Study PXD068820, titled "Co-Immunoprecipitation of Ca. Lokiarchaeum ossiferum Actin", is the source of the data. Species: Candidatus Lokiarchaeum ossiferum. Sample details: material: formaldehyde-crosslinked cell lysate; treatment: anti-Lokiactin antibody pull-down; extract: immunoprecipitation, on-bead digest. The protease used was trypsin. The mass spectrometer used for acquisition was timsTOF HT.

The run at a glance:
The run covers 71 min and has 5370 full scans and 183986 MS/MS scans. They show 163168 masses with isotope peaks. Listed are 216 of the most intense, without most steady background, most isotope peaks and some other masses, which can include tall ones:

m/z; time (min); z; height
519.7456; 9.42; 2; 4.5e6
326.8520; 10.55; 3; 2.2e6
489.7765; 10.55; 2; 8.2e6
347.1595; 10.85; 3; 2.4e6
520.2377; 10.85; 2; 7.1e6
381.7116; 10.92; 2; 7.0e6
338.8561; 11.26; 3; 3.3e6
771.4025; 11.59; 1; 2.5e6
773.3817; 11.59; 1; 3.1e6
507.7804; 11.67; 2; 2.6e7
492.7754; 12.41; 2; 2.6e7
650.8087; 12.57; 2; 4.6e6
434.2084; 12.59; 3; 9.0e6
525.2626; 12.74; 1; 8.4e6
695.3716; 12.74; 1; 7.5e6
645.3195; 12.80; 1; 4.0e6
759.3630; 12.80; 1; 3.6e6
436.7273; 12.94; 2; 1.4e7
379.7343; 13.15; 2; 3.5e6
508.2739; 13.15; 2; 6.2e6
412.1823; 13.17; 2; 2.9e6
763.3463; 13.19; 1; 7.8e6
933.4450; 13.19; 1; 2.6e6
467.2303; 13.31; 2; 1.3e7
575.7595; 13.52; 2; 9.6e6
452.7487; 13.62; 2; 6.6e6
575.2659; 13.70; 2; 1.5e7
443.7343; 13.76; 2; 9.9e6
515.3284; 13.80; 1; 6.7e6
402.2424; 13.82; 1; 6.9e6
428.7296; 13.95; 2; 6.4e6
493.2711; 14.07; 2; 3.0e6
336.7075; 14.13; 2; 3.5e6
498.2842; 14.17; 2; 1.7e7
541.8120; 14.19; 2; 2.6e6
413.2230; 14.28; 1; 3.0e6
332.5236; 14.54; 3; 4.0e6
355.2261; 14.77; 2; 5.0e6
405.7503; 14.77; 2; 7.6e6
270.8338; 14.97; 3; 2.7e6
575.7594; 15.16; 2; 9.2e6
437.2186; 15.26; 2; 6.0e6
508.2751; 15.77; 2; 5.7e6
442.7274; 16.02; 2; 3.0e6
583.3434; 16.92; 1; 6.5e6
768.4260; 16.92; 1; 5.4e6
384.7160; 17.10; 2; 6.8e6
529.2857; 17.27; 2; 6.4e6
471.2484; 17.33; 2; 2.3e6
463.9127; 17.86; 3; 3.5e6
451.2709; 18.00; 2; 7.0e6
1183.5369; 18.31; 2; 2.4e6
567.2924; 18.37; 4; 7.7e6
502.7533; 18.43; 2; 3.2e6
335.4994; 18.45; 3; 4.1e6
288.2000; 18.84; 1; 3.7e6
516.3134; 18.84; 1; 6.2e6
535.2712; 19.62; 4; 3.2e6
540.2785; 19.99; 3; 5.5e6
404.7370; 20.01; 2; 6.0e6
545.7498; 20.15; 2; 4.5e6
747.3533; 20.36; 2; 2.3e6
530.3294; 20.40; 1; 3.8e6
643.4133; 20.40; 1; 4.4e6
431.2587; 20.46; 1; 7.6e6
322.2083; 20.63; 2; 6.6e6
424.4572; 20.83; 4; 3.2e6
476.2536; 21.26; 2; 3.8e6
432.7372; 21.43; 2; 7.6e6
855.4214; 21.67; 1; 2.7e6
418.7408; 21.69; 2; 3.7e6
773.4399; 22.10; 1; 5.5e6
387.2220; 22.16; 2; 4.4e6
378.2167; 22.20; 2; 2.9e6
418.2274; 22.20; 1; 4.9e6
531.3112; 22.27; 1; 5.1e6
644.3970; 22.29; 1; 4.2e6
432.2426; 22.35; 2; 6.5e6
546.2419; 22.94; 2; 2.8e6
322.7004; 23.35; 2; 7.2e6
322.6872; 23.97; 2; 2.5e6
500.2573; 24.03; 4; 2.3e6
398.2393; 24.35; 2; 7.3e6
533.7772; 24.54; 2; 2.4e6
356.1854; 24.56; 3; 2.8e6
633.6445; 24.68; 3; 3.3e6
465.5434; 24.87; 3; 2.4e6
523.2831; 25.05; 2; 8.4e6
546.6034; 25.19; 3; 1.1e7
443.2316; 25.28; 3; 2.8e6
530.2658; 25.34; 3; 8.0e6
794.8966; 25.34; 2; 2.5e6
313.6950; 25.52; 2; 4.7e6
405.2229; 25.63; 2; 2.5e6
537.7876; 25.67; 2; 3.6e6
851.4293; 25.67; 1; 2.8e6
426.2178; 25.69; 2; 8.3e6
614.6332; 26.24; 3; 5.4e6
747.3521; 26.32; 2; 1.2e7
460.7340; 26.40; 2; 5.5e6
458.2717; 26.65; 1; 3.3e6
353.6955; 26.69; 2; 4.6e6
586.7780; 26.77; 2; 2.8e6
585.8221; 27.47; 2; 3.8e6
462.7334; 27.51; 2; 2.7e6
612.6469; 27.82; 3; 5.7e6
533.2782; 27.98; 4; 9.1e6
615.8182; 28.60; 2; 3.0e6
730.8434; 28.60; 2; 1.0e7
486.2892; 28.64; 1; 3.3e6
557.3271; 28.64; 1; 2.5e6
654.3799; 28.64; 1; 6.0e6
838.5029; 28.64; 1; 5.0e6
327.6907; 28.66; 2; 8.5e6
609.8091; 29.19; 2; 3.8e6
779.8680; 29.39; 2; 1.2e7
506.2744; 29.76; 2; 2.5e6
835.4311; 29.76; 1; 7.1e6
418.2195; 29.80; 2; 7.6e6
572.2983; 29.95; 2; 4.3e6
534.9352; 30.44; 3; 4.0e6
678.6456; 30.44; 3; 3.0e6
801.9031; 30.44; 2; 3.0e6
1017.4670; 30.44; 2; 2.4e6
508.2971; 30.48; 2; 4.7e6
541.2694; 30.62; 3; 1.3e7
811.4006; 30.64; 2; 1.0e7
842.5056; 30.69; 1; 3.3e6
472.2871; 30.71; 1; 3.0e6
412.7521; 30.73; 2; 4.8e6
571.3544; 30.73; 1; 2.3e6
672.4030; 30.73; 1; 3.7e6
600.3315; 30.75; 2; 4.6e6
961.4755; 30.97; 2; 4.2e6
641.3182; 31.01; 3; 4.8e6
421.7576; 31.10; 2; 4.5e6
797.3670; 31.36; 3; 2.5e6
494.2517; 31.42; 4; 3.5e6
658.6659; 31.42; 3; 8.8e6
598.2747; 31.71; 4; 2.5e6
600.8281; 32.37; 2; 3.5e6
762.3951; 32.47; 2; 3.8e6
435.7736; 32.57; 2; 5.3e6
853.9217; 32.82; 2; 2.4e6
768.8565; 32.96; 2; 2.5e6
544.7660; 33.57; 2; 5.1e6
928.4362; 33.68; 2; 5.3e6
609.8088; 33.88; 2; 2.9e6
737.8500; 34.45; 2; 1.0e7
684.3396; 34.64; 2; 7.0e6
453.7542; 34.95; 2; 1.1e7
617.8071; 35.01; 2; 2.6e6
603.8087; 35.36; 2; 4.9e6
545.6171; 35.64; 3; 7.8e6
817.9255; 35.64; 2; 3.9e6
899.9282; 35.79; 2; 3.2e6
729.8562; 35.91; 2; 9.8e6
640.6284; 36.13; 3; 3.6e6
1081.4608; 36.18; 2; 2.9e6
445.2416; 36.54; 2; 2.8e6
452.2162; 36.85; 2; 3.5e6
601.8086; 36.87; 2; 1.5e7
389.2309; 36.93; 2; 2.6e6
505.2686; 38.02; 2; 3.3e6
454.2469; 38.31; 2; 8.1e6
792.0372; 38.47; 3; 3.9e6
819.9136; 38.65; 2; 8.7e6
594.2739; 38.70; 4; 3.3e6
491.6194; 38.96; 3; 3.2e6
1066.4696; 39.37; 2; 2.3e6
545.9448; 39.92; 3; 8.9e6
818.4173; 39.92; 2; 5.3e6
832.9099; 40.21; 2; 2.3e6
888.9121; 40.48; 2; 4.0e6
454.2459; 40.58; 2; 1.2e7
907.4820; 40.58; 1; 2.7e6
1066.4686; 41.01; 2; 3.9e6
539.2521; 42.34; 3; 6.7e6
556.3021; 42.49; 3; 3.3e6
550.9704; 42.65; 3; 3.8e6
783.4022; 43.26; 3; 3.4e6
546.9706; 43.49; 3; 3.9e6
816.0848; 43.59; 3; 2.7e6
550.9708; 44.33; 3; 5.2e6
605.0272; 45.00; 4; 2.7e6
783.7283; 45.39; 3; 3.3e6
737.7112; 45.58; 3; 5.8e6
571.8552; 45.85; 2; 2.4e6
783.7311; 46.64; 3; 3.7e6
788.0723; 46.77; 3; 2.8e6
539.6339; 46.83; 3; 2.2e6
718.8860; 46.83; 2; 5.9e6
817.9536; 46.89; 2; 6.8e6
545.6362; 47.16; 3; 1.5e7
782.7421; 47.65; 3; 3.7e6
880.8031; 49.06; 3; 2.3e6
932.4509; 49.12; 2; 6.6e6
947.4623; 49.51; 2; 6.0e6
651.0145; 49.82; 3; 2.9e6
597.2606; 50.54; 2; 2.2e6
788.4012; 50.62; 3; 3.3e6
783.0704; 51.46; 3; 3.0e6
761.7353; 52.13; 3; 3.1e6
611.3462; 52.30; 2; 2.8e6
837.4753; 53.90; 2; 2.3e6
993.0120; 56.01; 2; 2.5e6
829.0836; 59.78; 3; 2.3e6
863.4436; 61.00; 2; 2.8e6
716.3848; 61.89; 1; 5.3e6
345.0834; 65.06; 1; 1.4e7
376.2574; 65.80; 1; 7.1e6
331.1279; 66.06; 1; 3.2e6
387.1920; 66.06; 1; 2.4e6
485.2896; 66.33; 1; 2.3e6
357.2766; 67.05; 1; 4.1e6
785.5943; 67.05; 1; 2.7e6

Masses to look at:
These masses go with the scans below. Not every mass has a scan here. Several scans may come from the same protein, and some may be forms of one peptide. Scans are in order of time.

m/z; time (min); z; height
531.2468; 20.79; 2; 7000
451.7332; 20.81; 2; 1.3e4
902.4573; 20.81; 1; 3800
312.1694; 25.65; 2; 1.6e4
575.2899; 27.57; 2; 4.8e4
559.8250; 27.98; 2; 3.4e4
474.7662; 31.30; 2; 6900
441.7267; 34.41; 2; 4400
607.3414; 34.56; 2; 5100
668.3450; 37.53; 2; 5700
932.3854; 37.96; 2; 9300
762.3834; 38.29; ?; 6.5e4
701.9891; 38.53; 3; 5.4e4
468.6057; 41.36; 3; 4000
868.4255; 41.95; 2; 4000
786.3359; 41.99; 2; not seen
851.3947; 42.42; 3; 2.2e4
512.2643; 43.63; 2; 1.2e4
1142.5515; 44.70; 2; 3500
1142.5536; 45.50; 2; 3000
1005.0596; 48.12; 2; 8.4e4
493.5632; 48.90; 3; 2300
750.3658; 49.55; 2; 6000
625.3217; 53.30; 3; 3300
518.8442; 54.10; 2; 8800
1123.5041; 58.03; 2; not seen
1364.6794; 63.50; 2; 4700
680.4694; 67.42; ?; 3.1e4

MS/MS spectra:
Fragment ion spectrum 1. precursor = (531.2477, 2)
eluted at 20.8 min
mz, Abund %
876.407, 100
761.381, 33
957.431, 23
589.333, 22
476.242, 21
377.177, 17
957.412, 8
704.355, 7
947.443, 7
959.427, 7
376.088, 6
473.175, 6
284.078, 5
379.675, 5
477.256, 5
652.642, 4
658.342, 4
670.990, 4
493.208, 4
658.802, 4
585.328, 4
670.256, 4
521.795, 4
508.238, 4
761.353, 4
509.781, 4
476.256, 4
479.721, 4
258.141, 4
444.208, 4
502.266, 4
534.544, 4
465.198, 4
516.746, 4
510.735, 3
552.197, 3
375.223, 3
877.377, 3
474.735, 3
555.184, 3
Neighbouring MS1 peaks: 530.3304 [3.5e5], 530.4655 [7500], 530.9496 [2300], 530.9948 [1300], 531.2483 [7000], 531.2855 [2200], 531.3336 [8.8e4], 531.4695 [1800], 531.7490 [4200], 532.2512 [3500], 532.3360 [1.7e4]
Match: NADGDIVSDR, probability 0.99
Protein: dolichyl-phosphooligosaccharide-protein glycotransferase (NEF87_003538, A0ABY6HV96)
Annotation: 377.177 is y3 | 476.242 is y4 | 589.333 is y5 | 704.355 is y6 | 761.381 is y7 | 876.407 is y8 | 947.443 is y9

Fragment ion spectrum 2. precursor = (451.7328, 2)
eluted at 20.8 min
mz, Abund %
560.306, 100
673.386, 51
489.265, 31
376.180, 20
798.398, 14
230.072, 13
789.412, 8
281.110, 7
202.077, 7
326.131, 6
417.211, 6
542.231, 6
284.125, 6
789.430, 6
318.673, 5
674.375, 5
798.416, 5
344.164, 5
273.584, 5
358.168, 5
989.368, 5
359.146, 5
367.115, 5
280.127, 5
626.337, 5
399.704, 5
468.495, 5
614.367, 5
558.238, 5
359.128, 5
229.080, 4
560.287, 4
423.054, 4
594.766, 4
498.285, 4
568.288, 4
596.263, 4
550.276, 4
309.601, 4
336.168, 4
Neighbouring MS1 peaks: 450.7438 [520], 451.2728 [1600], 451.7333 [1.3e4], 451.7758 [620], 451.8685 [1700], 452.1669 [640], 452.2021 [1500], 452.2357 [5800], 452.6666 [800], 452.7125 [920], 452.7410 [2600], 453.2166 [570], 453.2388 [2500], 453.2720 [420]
Match: NDIAINDK, probability 0.98
Protein: dolichyl-phosphooligosaccharide-protein glycotransferase (NEF87_003538, A0ABY6HV96)
Annotation: 326.131 is b3-NH3 | 358.168 is y3-H2O | 376.180 is y3 | 489.265 is y4 | 560.306 is y5 | 673.386 is y6

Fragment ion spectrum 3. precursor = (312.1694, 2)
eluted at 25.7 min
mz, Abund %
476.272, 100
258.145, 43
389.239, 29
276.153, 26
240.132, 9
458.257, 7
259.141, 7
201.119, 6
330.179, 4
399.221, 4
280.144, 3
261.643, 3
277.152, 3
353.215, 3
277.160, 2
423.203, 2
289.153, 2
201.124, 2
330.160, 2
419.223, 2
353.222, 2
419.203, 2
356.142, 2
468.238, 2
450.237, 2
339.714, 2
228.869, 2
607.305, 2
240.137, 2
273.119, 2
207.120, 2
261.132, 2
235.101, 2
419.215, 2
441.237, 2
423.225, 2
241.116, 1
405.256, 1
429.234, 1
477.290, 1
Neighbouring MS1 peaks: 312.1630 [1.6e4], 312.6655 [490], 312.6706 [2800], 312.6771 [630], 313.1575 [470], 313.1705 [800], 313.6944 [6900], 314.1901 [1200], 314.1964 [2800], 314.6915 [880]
Match: no confident match

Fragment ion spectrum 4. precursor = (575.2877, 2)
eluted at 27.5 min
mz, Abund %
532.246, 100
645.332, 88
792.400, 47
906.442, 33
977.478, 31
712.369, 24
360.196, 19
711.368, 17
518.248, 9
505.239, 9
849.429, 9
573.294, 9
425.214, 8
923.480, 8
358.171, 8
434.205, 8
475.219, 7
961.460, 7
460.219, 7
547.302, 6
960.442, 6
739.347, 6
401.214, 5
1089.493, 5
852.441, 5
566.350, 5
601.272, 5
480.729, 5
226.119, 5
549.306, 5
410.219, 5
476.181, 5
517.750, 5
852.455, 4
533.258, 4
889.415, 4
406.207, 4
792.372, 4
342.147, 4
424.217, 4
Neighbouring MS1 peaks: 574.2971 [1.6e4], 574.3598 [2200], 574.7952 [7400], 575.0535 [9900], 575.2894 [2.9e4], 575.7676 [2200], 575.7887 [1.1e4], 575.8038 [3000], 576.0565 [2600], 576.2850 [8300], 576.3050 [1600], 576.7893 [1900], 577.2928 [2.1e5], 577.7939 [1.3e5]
Match: ATANFIGDQGR, probability 0.99
Protein: dolichyl-phosphooligosaccharide-protein glycotransferase (NEF87_003538, A0ABY6HV96)
Annotation: 226.119 is b3-H2O | 358.171 is b4 | 360.196 is y3 | 434.205 is int. TANF | 480.729 is y9-NH3^2 | 505.239 is b5 | 532.246 is y5 | 645.332 is y6 | 792.400 is y7 | 889.415 is y8-NH3 | 906.442 is y8 | 977.478 is y9

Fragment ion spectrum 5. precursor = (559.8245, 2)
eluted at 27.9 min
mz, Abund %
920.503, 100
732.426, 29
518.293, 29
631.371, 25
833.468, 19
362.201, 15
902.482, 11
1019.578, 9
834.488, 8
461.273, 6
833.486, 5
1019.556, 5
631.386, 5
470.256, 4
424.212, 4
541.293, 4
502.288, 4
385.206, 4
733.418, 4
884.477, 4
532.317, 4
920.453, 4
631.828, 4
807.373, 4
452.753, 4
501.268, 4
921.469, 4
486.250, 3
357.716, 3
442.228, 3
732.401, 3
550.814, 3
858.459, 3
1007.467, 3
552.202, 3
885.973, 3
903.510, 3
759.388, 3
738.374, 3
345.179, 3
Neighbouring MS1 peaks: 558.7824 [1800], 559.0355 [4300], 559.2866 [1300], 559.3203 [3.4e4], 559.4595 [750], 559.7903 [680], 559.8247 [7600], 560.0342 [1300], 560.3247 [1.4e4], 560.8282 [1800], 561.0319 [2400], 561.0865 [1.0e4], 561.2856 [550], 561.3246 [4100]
Match: VVSTTLGVNTK, probability 0.99
Protein: dolichyl-phosphooligosaccharide-protein glycotransferase (NEF87_003538, A0ABY6HV96)
Annotation: 345.179 is y3-NH3 | 357.716 is y7-H2O^2 | 362.201 is y3 | 461.273 is y4 | 470.256 is b5-H2O | 501.268 is y5-NH3 | 518.293 is y5 | 550.814 is precursor-H2O^2 | 631.371 is y6 | 732.426 is y7 | 833.468 is y8 | 902.482 is y9-H2O | 920.503 is y9 | 1019.578 is y10

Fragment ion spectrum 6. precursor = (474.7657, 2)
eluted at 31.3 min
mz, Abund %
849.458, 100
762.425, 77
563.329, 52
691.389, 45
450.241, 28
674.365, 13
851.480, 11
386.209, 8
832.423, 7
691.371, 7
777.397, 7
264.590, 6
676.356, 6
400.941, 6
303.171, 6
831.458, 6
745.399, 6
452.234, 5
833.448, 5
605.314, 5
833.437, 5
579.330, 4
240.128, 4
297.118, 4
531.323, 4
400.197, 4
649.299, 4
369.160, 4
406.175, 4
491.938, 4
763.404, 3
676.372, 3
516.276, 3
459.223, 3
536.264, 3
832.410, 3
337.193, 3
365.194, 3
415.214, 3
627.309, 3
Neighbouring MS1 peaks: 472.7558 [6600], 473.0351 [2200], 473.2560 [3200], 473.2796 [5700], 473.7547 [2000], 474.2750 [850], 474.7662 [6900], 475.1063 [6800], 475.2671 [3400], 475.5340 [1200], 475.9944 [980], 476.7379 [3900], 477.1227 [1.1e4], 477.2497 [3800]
Match: VSAQIFQR, probability 0.99
Protein: dolichyl-phosphooligosaccharide-protein glycotransferase (NEF87_003538, A0ABY6HV96)
Annotation: 450.241 is y3 | 563.329 is y4 | 674.365 is y5-NH3 | 691.389 is y5 | 745.399 is y6-NH3 | 762.425 is y6 | 832.423 is y7-NH3 | 849.458 is y7

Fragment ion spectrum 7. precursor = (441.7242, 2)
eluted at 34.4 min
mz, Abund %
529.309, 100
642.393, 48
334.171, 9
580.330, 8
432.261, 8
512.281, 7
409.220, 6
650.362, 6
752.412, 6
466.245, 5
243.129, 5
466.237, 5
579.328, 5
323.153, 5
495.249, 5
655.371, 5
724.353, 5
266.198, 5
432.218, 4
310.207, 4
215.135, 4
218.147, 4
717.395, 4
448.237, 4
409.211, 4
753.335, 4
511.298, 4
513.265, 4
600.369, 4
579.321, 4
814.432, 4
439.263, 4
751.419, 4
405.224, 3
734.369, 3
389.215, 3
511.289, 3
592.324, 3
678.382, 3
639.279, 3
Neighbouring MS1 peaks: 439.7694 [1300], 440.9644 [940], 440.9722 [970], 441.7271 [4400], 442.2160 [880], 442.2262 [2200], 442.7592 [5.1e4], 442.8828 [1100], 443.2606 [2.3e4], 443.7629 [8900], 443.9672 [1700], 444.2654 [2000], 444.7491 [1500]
Match: MTALGSFR, probability 0.85 / anything else, probability 0.15
Protein: Transcription termination factor FttA (fttA, A0ABY6HV29)
Annotation: 409.220 is y3 | 448.237 is y4-H2O | 466.237 is y4 | 579.328 is y5 | 650.362 is y6 | 734.369 is y7-NH3 | 751.419 is y7

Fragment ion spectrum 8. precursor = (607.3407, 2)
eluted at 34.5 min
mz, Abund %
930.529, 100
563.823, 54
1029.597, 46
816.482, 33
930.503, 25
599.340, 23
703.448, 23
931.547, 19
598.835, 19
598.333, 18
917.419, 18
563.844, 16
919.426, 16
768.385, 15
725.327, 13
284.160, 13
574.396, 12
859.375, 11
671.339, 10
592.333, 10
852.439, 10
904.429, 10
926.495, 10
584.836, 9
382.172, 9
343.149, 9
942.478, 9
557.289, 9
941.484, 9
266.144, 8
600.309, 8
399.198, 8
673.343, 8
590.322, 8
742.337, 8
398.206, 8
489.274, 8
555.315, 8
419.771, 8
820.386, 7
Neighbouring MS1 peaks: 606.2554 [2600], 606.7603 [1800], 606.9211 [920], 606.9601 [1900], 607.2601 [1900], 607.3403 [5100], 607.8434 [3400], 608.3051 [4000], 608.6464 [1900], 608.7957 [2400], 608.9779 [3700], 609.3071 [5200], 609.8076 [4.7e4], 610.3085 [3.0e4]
Match: SPVNNETLVLK, probability 0.99
Protein: Transcription termination factor FttA (fttA, A0ABY6HV29)
Annotation: 284.160 is b3 | 398.206 is b4 | 555.315 is y10-NH3^2 | 563.823 is y10^2 | 598.333 is precursor-H2O^2 | 598.835 is precursor-NH3^2 | 599.340 is precursor-NH3^2 iso1 | 742.337 is b7 | 816.482 is y7 | 930.529 is y8 | 1029.597 is y9

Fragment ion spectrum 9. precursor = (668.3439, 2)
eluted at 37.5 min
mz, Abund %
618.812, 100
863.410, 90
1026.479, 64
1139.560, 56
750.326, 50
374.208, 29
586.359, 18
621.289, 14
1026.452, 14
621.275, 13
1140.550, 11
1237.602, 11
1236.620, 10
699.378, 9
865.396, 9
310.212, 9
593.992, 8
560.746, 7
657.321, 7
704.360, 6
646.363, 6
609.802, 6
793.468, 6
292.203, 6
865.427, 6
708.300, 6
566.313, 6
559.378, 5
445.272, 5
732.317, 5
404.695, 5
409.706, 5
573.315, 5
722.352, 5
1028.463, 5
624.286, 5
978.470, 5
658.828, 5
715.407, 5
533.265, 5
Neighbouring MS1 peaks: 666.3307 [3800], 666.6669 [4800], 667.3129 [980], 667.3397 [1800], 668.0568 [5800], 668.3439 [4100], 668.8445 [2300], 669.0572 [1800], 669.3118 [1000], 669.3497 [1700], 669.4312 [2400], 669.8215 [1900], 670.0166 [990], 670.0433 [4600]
Match: VPLYLETESER, probability 0.99
Protein: N-acetyltransferase domain-containing protein (NEF87_004513, A0ABY6HXW7)
Annotation: 292.203 is b3-H2O | 310.212 is b3 | 374.208 is int. PLY | 586.359 is b5 | 609.802 is y10-H2O^2 | 618.812 is y10^2 | 621.289 is y5 | 715.407 is b6 | 732.317 is y6-H2O | 750.326 is y6 | 863.410 is y7 | 1026.479 is y8 | 1139.560 is y9 | 1236.620 is y10

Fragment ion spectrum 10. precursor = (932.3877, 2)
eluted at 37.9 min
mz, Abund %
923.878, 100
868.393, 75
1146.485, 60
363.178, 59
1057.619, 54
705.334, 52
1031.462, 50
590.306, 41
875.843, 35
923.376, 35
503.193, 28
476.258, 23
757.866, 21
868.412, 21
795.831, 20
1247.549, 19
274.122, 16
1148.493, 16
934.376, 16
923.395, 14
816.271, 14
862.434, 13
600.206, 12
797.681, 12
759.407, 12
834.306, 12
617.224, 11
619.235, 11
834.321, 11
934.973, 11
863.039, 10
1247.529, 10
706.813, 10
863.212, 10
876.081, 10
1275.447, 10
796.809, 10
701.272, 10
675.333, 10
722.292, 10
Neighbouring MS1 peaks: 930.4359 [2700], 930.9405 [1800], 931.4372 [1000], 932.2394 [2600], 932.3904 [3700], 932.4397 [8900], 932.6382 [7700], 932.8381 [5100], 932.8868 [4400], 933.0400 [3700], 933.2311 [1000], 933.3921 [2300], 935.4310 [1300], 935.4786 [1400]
Match: IC(cam)NDNTDYYDNLGMR, probability 0.99
Protein: dolichyl-phosphooligosaccharide-protein glycotransferase (NEF87_003538, A0ABY6HV96)
Annotation: 274.122 is b2 | 363.178 is y3 | 476.258 is y4 | 503.193 is b4 | 590.306 is y5 | 600.206 is b5-NH3 | 617.224 is b5 | 705.334 is y6 | 795.831 is y13^2 | 816.271 is b7-NH3 | 868.393 is y7 | 875.843 is y14^2 | 923.376 is precursor-H2O^2 | 923.878 is precursor-NH3^2 | 1031.462 is y8 | 1146.485 is y9 | 1247.529 is y10

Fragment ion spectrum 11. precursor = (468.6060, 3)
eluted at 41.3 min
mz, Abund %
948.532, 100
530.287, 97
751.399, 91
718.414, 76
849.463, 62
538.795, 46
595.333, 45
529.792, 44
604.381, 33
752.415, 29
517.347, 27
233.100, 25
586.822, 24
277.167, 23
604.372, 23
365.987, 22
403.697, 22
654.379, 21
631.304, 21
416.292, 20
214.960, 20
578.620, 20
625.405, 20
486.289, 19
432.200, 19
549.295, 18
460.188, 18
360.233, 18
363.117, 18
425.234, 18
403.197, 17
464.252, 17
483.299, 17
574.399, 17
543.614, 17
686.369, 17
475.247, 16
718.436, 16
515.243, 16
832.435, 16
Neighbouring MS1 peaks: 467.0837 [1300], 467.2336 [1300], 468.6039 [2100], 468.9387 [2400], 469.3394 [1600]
Match: TLIQVMNSTIRK, probability 0.99
Protein: Transcription termination factor FttA (fttA, A0ABY6HV29)
Annotation: 416.292 is y3 | 425.234 is y7^2 | 517.347 is y4 | 529.792 is y9-H2O^2 | 530.287 is y9-NH3^2 | 538.795 is y9^2 | 586.822 is y10-NH3^2 | 595.333 is y10^2 | 604.381 is y5 | 718.414 is y6 | 832.435 is y7-NH3 | 849.463 is y7 | 948.532 is y8

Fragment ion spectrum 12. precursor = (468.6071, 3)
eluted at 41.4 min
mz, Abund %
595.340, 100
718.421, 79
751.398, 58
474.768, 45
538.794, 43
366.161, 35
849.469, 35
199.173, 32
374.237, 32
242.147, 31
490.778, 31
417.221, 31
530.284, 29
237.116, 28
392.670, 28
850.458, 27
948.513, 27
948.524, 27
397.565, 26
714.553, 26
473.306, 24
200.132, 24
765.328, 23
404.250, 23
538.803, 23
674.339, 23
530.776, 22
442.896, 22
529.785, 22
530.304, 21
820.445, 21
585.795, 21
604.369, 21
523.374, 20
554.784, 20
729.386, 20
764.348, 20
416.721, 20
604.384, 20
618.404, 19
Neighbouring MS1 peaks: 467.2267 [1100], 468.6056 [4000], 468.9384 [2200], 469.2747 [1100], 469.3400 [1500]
The same precursor as scan 11 and at about the same time. Recurring here: scan 11's y5, y6, y7, y8, y9^2 and y10^2.
Match: TLIQVMNSTIRK, probability 0.99
Protein: Transcription termination factor FttA (fttA, A0ABY6HV29)
Annotation: 416.721 is y7-NH3^2 | 474.768 is y8^2 | 529.785 is y9-H2O^2 | 530.284 is y9-NH3^2 | 538.794 is y9^2 | 595.340 is y10^2 | 604.384 is y5 | 718.421 is y6 | 849.469 is y7 | 948.524 is y8

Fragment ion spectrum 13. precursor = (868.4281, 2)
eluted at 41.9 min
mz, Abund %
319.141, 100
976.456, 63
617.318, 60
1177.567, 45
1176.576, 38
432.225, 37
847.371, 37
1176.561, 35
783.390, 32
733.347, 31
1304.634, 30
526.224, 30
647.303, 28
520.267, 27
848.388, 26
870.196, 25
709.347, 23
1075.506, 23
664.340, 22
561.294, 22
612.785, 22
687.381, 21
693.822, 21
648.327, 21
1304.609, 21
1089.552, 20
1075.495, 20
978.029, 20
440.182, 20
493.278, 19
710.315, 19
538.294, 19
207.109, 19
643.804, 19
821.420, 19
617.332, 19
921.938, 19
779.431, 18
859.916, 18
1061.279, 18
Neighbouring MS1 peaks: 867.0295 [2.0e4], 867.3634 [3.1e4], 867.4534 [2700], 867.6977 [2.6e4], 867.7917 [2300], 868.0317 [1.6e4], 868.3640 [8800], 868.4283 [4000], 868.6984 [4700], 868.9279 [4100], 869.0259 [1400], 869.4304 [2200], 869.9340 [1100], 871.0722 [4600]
Match: AIEIAYNDLEAEQTR, probability 0.50 / anything else, probability 0.50
Protein: cysteine desulfurase (NEF87_001686, A0ABY6HPF6), if the peptide is right
Annotation: 733.347 is y6 | 859.916 is precursor-NH3^2 | 1075.506 is y9

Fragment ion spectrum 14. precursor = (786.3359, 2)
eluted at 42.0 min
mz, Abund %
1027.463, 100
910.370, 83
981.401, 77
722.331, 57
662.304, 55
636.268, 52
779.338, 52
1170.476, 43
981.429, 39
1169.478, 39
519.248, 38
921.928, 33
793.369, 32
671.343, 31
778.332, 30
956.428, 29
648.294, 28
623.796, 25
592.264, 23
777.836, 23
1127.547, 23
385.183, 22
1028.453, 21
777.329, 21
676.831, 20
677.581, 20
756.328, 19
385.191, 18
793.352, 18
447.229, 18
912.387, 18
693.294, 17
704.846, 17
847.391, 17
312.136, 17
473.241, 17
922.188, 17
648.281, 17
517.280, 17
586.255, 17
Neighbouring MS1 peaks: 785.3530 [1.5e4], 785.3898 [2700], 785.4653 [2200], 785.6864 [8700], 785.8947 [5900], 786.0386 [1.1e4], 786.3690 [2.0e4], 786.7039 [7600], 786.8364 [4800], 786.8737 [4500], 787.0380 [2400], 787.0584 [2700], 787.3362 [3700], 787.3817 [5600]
Match: IGMTGMAMMETNER, probability 0.90
Protein: dolichyl-phosphooligosaccharide-protein glycotransferase (NEF87_003538, A0ABY6HV96)
Annotation: 385.191 is b4-H2O | 519.248 is y4 | 648.294 is y5 | 662.304 is b7 | 777.329 is precursor-H2O^2 | 777.836 is precursor-NH3^2 | 778.332 is precursor-NH3^2 iso1 | 779.338 is y6 | 793.352 is b8 | 910.370 is y7 | 981.401 is y8 | 1169.478 is y10 | 1170.476 is y10 iso1

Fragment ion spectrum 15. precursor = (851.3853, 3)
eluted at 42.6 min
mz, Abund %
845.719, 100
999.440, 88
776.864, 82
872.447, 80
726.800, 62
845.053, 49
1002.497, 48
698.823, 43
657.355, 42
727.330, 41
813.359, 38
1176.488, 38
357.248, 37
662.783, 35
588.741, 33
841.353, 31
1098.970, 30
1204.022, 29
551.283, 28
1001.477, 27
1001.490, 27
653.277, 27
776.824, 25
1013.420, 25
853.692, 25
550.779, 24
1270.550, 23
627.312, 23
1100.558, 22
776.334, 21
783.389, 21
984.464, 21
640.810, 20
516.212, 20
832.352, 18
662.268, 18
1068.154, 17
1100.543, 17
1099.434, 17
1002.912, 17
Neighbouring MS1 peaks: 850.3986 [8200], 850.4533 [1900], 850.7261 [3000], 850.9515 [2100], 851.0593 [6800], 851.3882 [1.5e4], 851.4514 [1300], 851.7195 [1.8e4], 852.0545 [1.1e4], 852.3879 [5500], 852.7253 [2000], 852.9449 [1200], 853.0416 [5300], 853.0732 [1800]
Match: DTHLDTDGTGYFEVENTGNEPIK, probability 0.90
Protein: dolichyl-phosphooligosaccharide-protein glycotransferase (NEF87_003538, A0ABY6HV96)
Annotation: 357.248 is y3 | 550.779 is y10^2 | 551.283 is y10^2 iso1 | 588.741 is b11^2 | 653.277 is b12-H2O^2 | 657.355 is y6 | 662.268 is b12^2 | 726.800 is b13^2 | 776.334 is b14^2 | 845.719 is precursor-NH3^3 | 872.447 is y8 | 984.464 is y9-NH3 | 1001.490 is y9 | 1013.420 is b10 | 1100.558 is y10 | 1176.488 is b11

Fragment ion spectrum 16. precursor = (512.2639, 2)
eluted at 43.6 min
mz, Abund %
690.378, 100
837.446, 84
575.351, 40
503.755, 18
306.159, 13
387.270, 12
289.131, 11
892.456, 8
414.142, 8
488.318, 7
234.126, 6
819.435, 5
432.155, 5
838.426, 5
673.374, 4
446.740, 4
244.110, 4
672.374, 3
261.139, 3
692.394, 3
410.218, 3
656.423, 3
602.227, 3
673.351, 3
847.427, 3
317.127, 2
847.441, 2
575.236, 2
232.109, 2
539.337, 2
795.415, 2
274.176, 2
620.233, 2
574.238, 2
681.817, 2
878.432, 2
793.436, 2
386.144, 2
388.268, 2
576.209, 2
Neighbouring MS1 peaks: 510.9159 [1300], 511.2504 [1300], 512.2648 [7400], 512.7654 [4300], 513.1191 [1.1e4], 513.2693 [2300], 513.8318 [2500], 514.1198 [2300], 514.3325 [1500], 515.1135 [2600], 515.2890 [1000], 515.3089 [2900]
Match: WFDSTLVR, probability 0.99
Protein: dolichyl-phosphooligosaccharide-protein glycotransferase (NEF87_003538, A0ABY6HV96)
Annotation: 306.159 is a2 | 387.270 is y3 | 410.218 is y7-H2O^2 | 488.318 is y4 | 503.755 is precursor-NH3^2 | 575.351 is y5 | 673.351 is y6-NH3 | 690.378 is y6 | 819.435 is y7-H2O | 837.446 is y7

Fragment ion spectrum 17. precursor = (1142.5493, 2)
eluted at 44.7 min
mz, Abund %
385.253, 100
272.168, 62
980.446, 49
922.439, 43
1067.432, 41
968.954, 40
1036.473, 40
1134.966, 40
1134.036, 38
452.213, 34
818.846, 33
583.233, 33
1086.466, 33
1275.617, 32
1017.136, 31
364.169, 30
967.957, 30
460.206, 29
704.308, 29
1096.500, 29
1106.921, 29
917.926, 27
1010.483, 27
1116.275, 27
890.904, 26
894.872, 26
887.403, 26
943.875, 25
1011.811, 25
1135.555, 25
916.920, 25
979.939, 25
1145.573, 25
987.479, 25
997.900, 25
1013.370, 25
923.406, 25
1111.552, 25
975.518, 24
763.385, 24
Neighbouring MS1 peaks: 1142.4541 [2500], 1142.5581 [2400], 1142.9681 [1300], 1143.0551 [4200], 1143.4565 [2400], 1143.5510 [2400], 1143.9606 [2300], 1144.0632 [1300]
Match: IVITGM(ox)NDQTVSSDGAYMIPR, probability 0.90
Protein: dolichyl-phosphooligosaccharide-protein glycotransferase (NEF87_003538, A0ABY6HV96)
Annotation: 272.168 is y2 | 385.253 is y3 | 922.439 is y8 | 979.939 is y18^2 | 980.446 is y18^2 iso1 | 1036.473 is y19^2 | 1096.500 is y10 | 1134.036 is precursor-NH3^2 | 1275.617 is b12

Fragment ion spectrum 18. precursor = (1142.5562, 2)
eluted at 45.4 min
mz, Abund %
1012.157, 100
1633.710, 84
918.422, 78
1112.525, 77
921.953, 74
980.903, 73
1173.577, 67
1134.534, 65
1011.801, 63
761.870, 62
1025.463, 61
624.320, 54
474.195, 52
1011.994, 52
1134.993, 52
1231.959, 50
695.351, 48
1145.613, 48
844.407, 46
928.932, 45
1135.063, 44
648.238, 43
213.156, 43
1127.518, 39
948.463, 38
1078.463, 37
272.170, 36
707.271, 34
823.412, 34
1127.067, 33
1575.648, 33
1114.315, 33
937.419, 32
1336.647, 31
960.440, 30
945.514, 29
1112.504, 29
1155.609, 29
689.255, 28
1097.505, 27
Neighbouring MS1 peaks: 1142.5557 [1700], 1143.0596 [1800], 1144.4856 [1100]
Match: IVITGMNDQTVSSDGAYM(ox)IPR, probability 0.90
Protein: dolichyl-phosphooligosaccharide-protein glycotransferase (NEF87_003538, A0ABY6HV96)
Annotation: 213.156 is b2 | 272.170 is y2 | 695.351 is y5 | 823.412 is y7 | 844.407 is b8 | 1025.463 is y9 | 1112.504 is y10

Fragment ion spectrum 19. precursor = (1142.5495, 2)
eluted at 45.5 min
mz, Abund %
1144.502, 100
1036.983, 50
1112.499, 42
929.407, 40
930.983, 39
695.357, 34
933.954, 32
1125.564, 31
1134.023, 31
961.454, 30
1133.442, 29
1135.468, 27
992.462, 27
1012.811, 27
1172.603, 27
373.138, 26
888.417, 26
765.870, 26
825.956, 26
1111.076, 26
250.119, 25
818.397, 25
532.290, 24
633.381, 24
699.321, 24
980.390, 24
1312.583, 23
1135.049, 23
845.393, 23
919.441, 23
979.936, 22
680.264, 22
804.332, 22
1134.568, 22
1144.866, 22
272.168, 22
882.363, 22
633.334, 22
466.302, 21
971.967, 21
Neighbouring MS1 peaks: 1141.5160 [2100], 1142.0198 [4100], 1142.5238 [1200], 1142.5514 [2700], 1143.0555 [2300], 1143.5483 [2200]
Same precursor as scan 18 and at about the same time. Shared peaks include scan 18's y2, y5 and y10.
Match: IVITGMNDQTVSSDGAYM(ox)IPR, probability 0.90
Protein: dolichyl-phosphooligosaccharide-protein glycotransferase (NEF87_003538, A0ABY6HV96)
Annotation: 272.168 is y2 | 466.302 is b5-H2O | 532.290 is y4 | 695.357 is y5 | 929.407 is y17^2 | 979.936 is y18^2 | 1112.499 is y10 | 1134.023 is precursor-NH3^2 | 1172.603 is b11

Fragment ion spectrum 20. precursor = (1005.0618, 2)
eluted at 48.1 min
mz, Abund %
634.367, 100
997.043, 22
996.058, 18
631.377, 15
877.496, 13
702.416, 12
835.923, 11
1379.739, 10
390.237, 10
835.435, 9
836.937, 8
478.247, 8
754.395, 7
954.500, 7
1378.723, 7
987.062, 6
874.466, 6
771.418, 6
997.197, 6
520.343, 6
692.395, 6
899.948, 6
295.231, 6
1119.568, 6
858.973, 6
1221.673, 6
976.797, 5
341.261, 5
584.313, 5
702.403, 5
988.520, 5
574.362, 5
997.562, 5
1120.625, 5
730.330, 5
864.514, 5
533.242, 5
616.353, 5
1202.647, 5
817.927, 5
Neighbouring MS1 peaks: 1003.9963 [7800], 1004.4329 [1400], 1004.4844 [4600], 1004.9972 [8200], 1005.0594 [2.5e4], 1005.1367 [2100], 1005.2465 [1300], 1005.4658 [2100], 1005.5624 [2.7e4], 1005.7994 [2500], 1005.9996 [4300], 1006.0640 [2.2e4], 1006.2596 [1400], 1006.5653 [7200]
Match: LLIYKASTLESGVPSRFK, probability 0.60 / anything else, probability 0.40
Annotation: 390.237 is int. LIY | 616.353 is y5-H2O | 634.367 is y5 | 771.418 is b15-H2O^2 | 835.435 is y15^2 | 877.496 is y8 | 988.520 is y9-H2O | 996.058 is precursor-H2O^2 | 1202.647 is b11-NH3 | 1378.723 is y13

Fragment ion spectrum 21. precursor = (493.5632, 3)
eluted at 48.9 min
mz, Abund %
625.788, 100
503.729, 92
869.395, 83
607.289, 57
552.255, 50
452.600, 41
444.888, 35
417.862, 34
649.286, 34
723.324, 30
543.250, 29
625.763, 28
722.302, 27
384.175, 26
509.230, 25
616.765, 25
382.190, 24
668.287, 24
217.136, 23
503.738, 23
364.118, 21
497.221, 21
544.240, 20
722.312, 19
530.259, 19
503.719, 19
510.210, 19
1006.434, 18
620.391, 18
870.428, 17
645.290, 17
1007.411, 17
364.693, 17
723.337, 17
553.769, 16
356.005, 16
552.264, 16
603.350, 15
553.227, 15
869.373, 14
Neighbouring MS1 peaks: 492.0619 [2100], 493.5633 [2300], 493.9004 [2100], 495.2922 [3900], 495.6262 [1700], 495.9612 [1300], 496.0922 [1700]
Match: DLFPHFDNGNFR, probability 0.99
Protein: Transcription termination factor FttA (fttA, A0ABY6HV29)
Annotation: 382.190 is int. FPH | 503.729 is y8^2 | 543.250 is y9-H2O^2 | 552.255 is y9^2 | 607.289 is y5 | 625.788 is y10^2 | 722.312 is y6 | 869.395 is y7 | 1006.434 is y8

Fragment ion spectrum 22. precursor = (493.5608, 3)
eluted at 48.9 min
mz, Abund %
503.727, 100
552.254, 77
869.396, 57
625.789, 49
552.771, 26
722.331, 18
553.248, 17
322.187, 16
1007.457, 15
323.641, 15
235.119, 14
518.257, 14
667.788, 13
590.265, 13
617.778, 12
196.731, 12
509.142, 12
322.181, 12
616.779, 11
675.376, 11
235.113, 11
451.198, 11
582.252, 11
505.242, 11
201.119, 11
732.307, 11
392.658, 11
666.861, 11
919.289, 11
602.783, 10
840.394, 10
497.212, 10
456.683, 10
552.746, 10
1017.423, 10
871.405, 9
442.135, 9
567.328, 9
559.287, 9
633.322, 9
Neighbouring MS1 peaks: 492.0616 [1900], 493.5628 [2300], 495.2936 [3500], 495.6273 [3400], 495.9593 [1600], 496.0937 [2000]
Same precursor as scan 21 and at about the same time. Shared peaks include that scan's y7, y8^2, y9^2 and y10^2.
Match: DLFPHFDNGNFR, probability 0.99
Protein: Transcription termination factor FttA (fttA, A0ABY6HV29)
Annotation: 235.119 is int. PH | 322.187 is y2 | 497.212 is int. PHFD | 503.727 is y8^2 | 552.254 is y9^2 | 590.265 is y5-NH3 | 616.779 is y10-H2O^2 | 625.789 is y10^2 | 722.331 is y6 | 869.396 is y7

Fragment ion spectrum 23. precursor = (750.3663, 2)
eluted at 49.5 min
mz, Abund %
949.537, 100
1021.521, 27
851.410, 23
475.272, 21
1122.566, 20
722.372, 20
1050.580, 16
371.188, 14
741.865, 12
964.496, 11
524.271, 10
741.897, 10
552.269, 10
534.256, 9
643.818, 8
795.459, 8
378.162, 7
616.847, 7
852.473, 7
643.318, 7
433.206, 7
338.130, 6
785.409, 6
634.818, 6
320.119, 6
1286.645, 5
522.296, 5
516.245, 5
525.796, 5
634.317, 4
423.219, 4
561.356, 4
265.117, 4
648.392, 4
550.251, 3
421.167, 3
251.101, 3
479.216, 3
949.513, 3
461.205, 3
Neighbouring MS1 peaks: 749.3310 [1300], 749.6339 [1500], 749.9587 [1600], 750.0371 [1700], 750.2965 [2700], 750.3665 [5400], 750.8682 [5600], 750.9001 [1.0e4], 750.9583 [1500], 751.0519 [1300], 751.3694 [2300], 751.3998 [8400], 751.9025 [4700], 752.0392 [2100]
Match: VDYTGLEAEFEVK, probability 0.99
Protein: dolichyl-phosphooligosaccharide-protein glycotransferase (NEF87_003538, A0ABY6HV96)
Annotation: 378.162 is b3 | 461.205 is b4-H2O | 479.216 is b4 | 522.296 is y4 | 634.317 is y5-NH3 | 643.318 is y11^2 | 643.818 is y11^2 iso1 | 722.372 is y6 | 741.865 is precursor-NH3^2 | 851.410 is y7 | 964.496 is y8 | 1021.521 is y9 | 1122.566 is y10
Likely co-fragmented peptide: YSSLTPGFSSLTLK (2+, m/z 750.90): 251.101 is b2 | 552.269 is b5 | 561.356 is y5 | 648.392 is y6 | 795.459 is y7 | 949.537 is y9 | 1050.580 is y10

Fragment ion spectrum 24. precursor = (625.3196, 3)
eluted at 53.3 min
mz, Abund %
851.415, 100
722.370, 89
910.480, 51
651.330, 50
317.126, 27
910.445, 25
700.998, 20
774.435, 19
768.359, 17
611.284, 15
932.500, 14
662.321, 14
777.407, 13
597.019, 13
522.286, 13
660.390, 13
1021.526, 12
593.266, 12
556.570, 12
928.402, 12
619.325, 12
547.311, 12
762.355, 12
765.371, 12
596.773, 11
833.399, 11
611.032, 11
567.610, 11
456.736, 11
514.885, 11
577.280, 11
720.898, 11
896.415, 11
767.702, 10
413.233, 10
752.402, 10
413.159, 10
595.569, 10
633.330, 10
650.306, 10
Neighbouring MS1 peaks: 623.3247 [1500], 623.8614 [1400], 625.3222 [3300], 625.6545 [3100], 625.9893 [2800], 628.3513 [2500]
Relative to scan 23, this peptide measures about 374.22 Da heavier. Shared peaks include scan 23's y4, y6, y7 and y9.
Match: VFKVDYTGLEAEFEVK, probability 0.90
Protein: dolichyl-phosphooligosaccharide-protein glycotransferase (NEF87_003538, A0ABY6HV96)
Annotation: 522.286 is y4 | 619.325 is precursor-H2O^3 | 633.330 is y5-H2O | 651.330 is y5 | 722.370 is y6 | 752.402 is b6 | 833.399 is y7-H2O | 851.415 is y7 | 910.480 is b8 | 1021.526 is y9

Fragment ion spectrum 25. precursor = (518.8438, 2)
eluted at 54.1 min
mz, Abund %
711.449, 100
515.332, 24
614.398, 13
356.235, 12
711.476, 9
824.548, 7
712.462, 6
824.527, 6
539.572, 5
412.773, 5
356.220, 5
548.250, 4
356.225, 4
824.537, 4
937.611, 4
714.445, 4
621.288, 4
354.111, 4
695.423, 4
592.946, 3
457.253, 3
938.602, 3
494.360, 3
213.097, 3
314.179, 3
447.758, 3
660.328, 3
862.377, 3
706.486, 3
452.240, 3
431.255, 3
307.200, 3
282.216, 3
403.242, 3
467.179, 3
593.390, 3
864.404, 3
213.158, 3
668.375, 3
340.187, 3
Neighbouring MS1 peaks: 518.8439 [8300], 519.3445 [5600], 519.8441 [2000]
Match: VLIPVLAVGR, probability 0.99
Protein: Transcription termination factor FttA (fttA, A0ABY6HV29)
Annotation: 213.158 is b2 | 314.179 is y3-NH3 | 356.225 is y7^2 | 412.773 is y8^2 | 515.332 is y5 | 614.398 is y6 | 706.486 is b7 | 711.449 is y7 | 824.537 is y8 | 937.611 is y9

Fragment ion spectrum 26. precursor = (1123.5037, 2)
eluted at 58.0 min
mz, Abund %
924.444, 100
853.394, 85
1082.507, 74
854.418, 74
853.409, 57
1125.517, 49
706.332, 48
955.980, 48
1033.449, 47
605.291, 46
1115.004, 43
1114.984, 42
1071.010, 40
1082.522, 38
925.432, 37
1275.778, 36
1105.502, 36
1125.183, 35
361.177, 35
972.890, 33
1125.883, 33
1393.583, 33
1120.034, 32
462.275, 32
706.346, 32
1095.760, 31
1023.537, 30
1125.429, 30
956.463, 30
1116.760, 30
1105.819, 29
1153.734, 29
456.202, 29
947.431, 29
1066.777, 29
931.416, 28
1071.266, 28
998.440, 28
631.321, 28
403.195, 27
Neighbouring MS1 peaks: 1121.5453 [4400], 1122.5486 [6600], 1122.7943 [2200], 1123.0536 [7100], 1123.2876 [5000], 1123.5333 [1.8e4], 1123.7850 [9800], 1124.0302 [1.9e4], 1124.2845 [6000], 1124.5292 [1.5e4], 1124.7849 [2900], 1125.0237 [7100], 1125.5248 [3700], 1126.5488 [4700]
Match: SIAIMDEADSMSAAFTDESVR, probability 0.90
Protein: dolichyl-phosphooligosaccharide-protein glycotransferase (NEF87_003538, A0ABY6HV96)
Annotation: 605.291 is y5 | 631.321 is b6 | 706.332 is y6 | 853.409 is y7 | 924.444 is y8 | 1033.449 is b10 | 1082.507 is y10 | 1114.984 is precursor-NH3^2 | 1393.583 is b14

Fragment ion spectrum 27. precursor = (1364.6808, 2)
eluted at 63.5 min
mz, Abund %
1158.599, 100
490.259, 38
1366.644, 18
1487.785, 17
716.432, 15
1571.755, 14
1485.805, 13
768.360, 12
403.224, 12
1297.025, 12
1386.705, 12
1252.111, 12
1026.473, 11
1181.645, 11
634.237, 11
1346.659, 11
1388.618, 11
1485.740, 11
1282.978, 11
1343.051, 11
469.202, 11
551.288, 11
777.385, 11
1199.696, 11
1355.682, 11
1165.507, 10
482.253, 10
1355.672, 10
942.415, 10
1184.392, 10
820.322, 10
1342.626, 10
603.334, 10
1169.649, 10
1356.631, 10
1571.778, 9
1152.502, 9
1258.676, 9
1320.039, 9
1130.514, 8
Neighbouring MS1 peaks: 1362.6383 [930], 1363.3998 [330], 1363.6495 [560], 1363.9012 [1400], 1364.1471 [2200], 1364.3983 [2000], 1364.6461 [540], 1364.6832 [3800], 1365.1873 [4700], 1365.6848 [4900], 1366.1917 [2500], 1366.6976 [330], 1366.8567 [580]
Match: GYFITADSSTSLVEVPSEELISIDR, probability 0.90
Protein: dolichyl-phosphooligosaccharide-protein glycotransferase (NEF87_003538, A0ABY6HV96)
Annotation: 403.224 is y3 | 490.259 is y4 | 716.432 is y6 | 768.360 is b7 | 942.415 is b9 | 1130.514 is b11 | 1158.599 is y10 | 1342.626 is b13 | 1355.672 is precursor-H2O^2 | 1386.705 is y12 | 1485.805 is y13

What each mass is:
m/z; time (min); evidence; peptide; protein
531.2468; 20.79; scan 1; NADGDIVSDR; dolichyl-phosphooligosaccharide-protein glycotransferase (A0ABY6HV96)
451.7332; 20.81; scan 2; NDIAINDK; dolichyl-phosphooligosaccharide-protein glycotransferase (A0ABY6HV96)
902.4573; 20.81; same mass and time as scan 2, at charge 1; NDIAINDK; dolichyl-phosphooligosaccharide-protein glycotransferase (A0ABY6HV96)
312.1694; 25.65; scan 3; not assigned; -
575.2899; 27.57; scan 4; ATANFIGDQGR; dolichyl-phosphooligosaccharide-protein glycotransferase (A0ABY6HV96)
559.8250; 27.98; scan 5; VVSTTLGVNTK; dolichyl-phosphooligosaccharide-protein glycotransferase (A0ABY6HV96)
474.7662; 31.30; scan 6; VSAQIFQR; dolichyl-phosphooligosaccharide-protein glycotransferase (A0ABY6HV96)
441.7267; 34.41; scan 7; MTALGSFR; fttA
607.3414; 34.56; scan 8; SPVNNETLVLK; fttA
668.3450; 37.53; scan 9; VPLYLETESER; N-acetyltransferase domain-containing protein (A0ABY6HXW7)
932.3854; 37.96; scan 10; IC(cam)NDNTDYYDNLGMR; dolichyl-phosphooligosaccharide-protein glycotransferase (A0ABY6HV96)
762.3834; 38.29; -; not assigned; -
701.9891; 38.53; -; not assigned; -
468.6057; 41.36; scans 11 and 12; TLIQVMNSTIRK; fttA
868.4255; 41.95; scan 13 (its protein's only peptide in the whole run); AIEIAYNDLEAEQTR (uncertain); cysteine desulfurase (A0ABY6HPF6), if the peptide is right (rests on one peptide)
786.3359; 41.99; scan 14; IGMTGMAMMETNER; dolichyl-phosphooligosaccharide-protein glycotransferase (A0ABY6HV96)
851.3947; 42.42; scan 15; DTHLDTDGTGYFEVENTGNEPIK; dolichyl-phosphooligosaccharide-protein glycotransferase (A0ABY6HV96)
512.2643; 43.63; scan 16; WFDSTLVR; dolichyl-phosphooligosaccharide-protein glycotransferase (A0ABY6HV96)
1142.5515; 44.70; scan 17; IVITGM(ox)NDQTVSSDGAYMIPR; dolichyl-phosphooligosaccharide-protein glycotransferase (A0ABY6HV96)
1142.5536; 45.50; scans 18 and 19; IVITGMNDQTVSSDGAYM(ox)IPR; dolichyl-phosphooligosaccharide-protein glycotransferase (A0ABY6HV96)
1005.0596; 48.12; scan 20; LLIYKASTLESGVPSRFK (uncertain); -
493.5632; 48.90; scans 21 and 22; DLFPHFDNGNFR; fttA
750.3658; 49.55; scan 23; VDYTGLEAEFEVK; dolichyl-phosphooligosaccharide-protein glycotransferase (A0ABY6HV96)
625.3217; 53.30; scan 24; VFKVDYTGLEAEFEVK; dolichyl-phosphooligosaccharide-protein glycotransferase (A0ABY6HV96)
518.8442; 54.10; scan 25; VLIPVLAVGR; fttA
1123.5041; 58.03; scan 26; SIAIMDEADSMSAAFTDESVR; dolichyl-phosphooligosaccharide-protein glycotransferase (A0ABY6HV96)
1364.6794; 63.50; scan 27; GYFITADSSTSLVEVPSEELISIDR; dolichyl-phosphooligosaccharide-protein glycotransferase (A0ABY6HV96)
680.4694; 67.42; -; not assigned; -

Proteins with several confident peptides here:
- Scans 1, 2, 4, 5, 6, 10, 14, 15, 16, 17, 18, 19, 23, 24, 26 and 27: 14 peptides of dolichyl-phosphooligosaccharide-protein glycotransferase (NEF87_003538, A0ABY6HV96). These scans cover residues 550-571, 601-615, 643-650, 723-761, 816-851, 909-916, 932-942, 1055-1075, 1080-1100 and 1255-1264 of its 1313 residues.
- Scans 7, 8, 11, 12, 21, 22 and 25: 5 peptides of Transcription termination factor FttA (fttA, A0ABY6HV29). These scans cover residues 182-189, 218-229, 394-405, 409-418 and 624-634 of its 634 residues.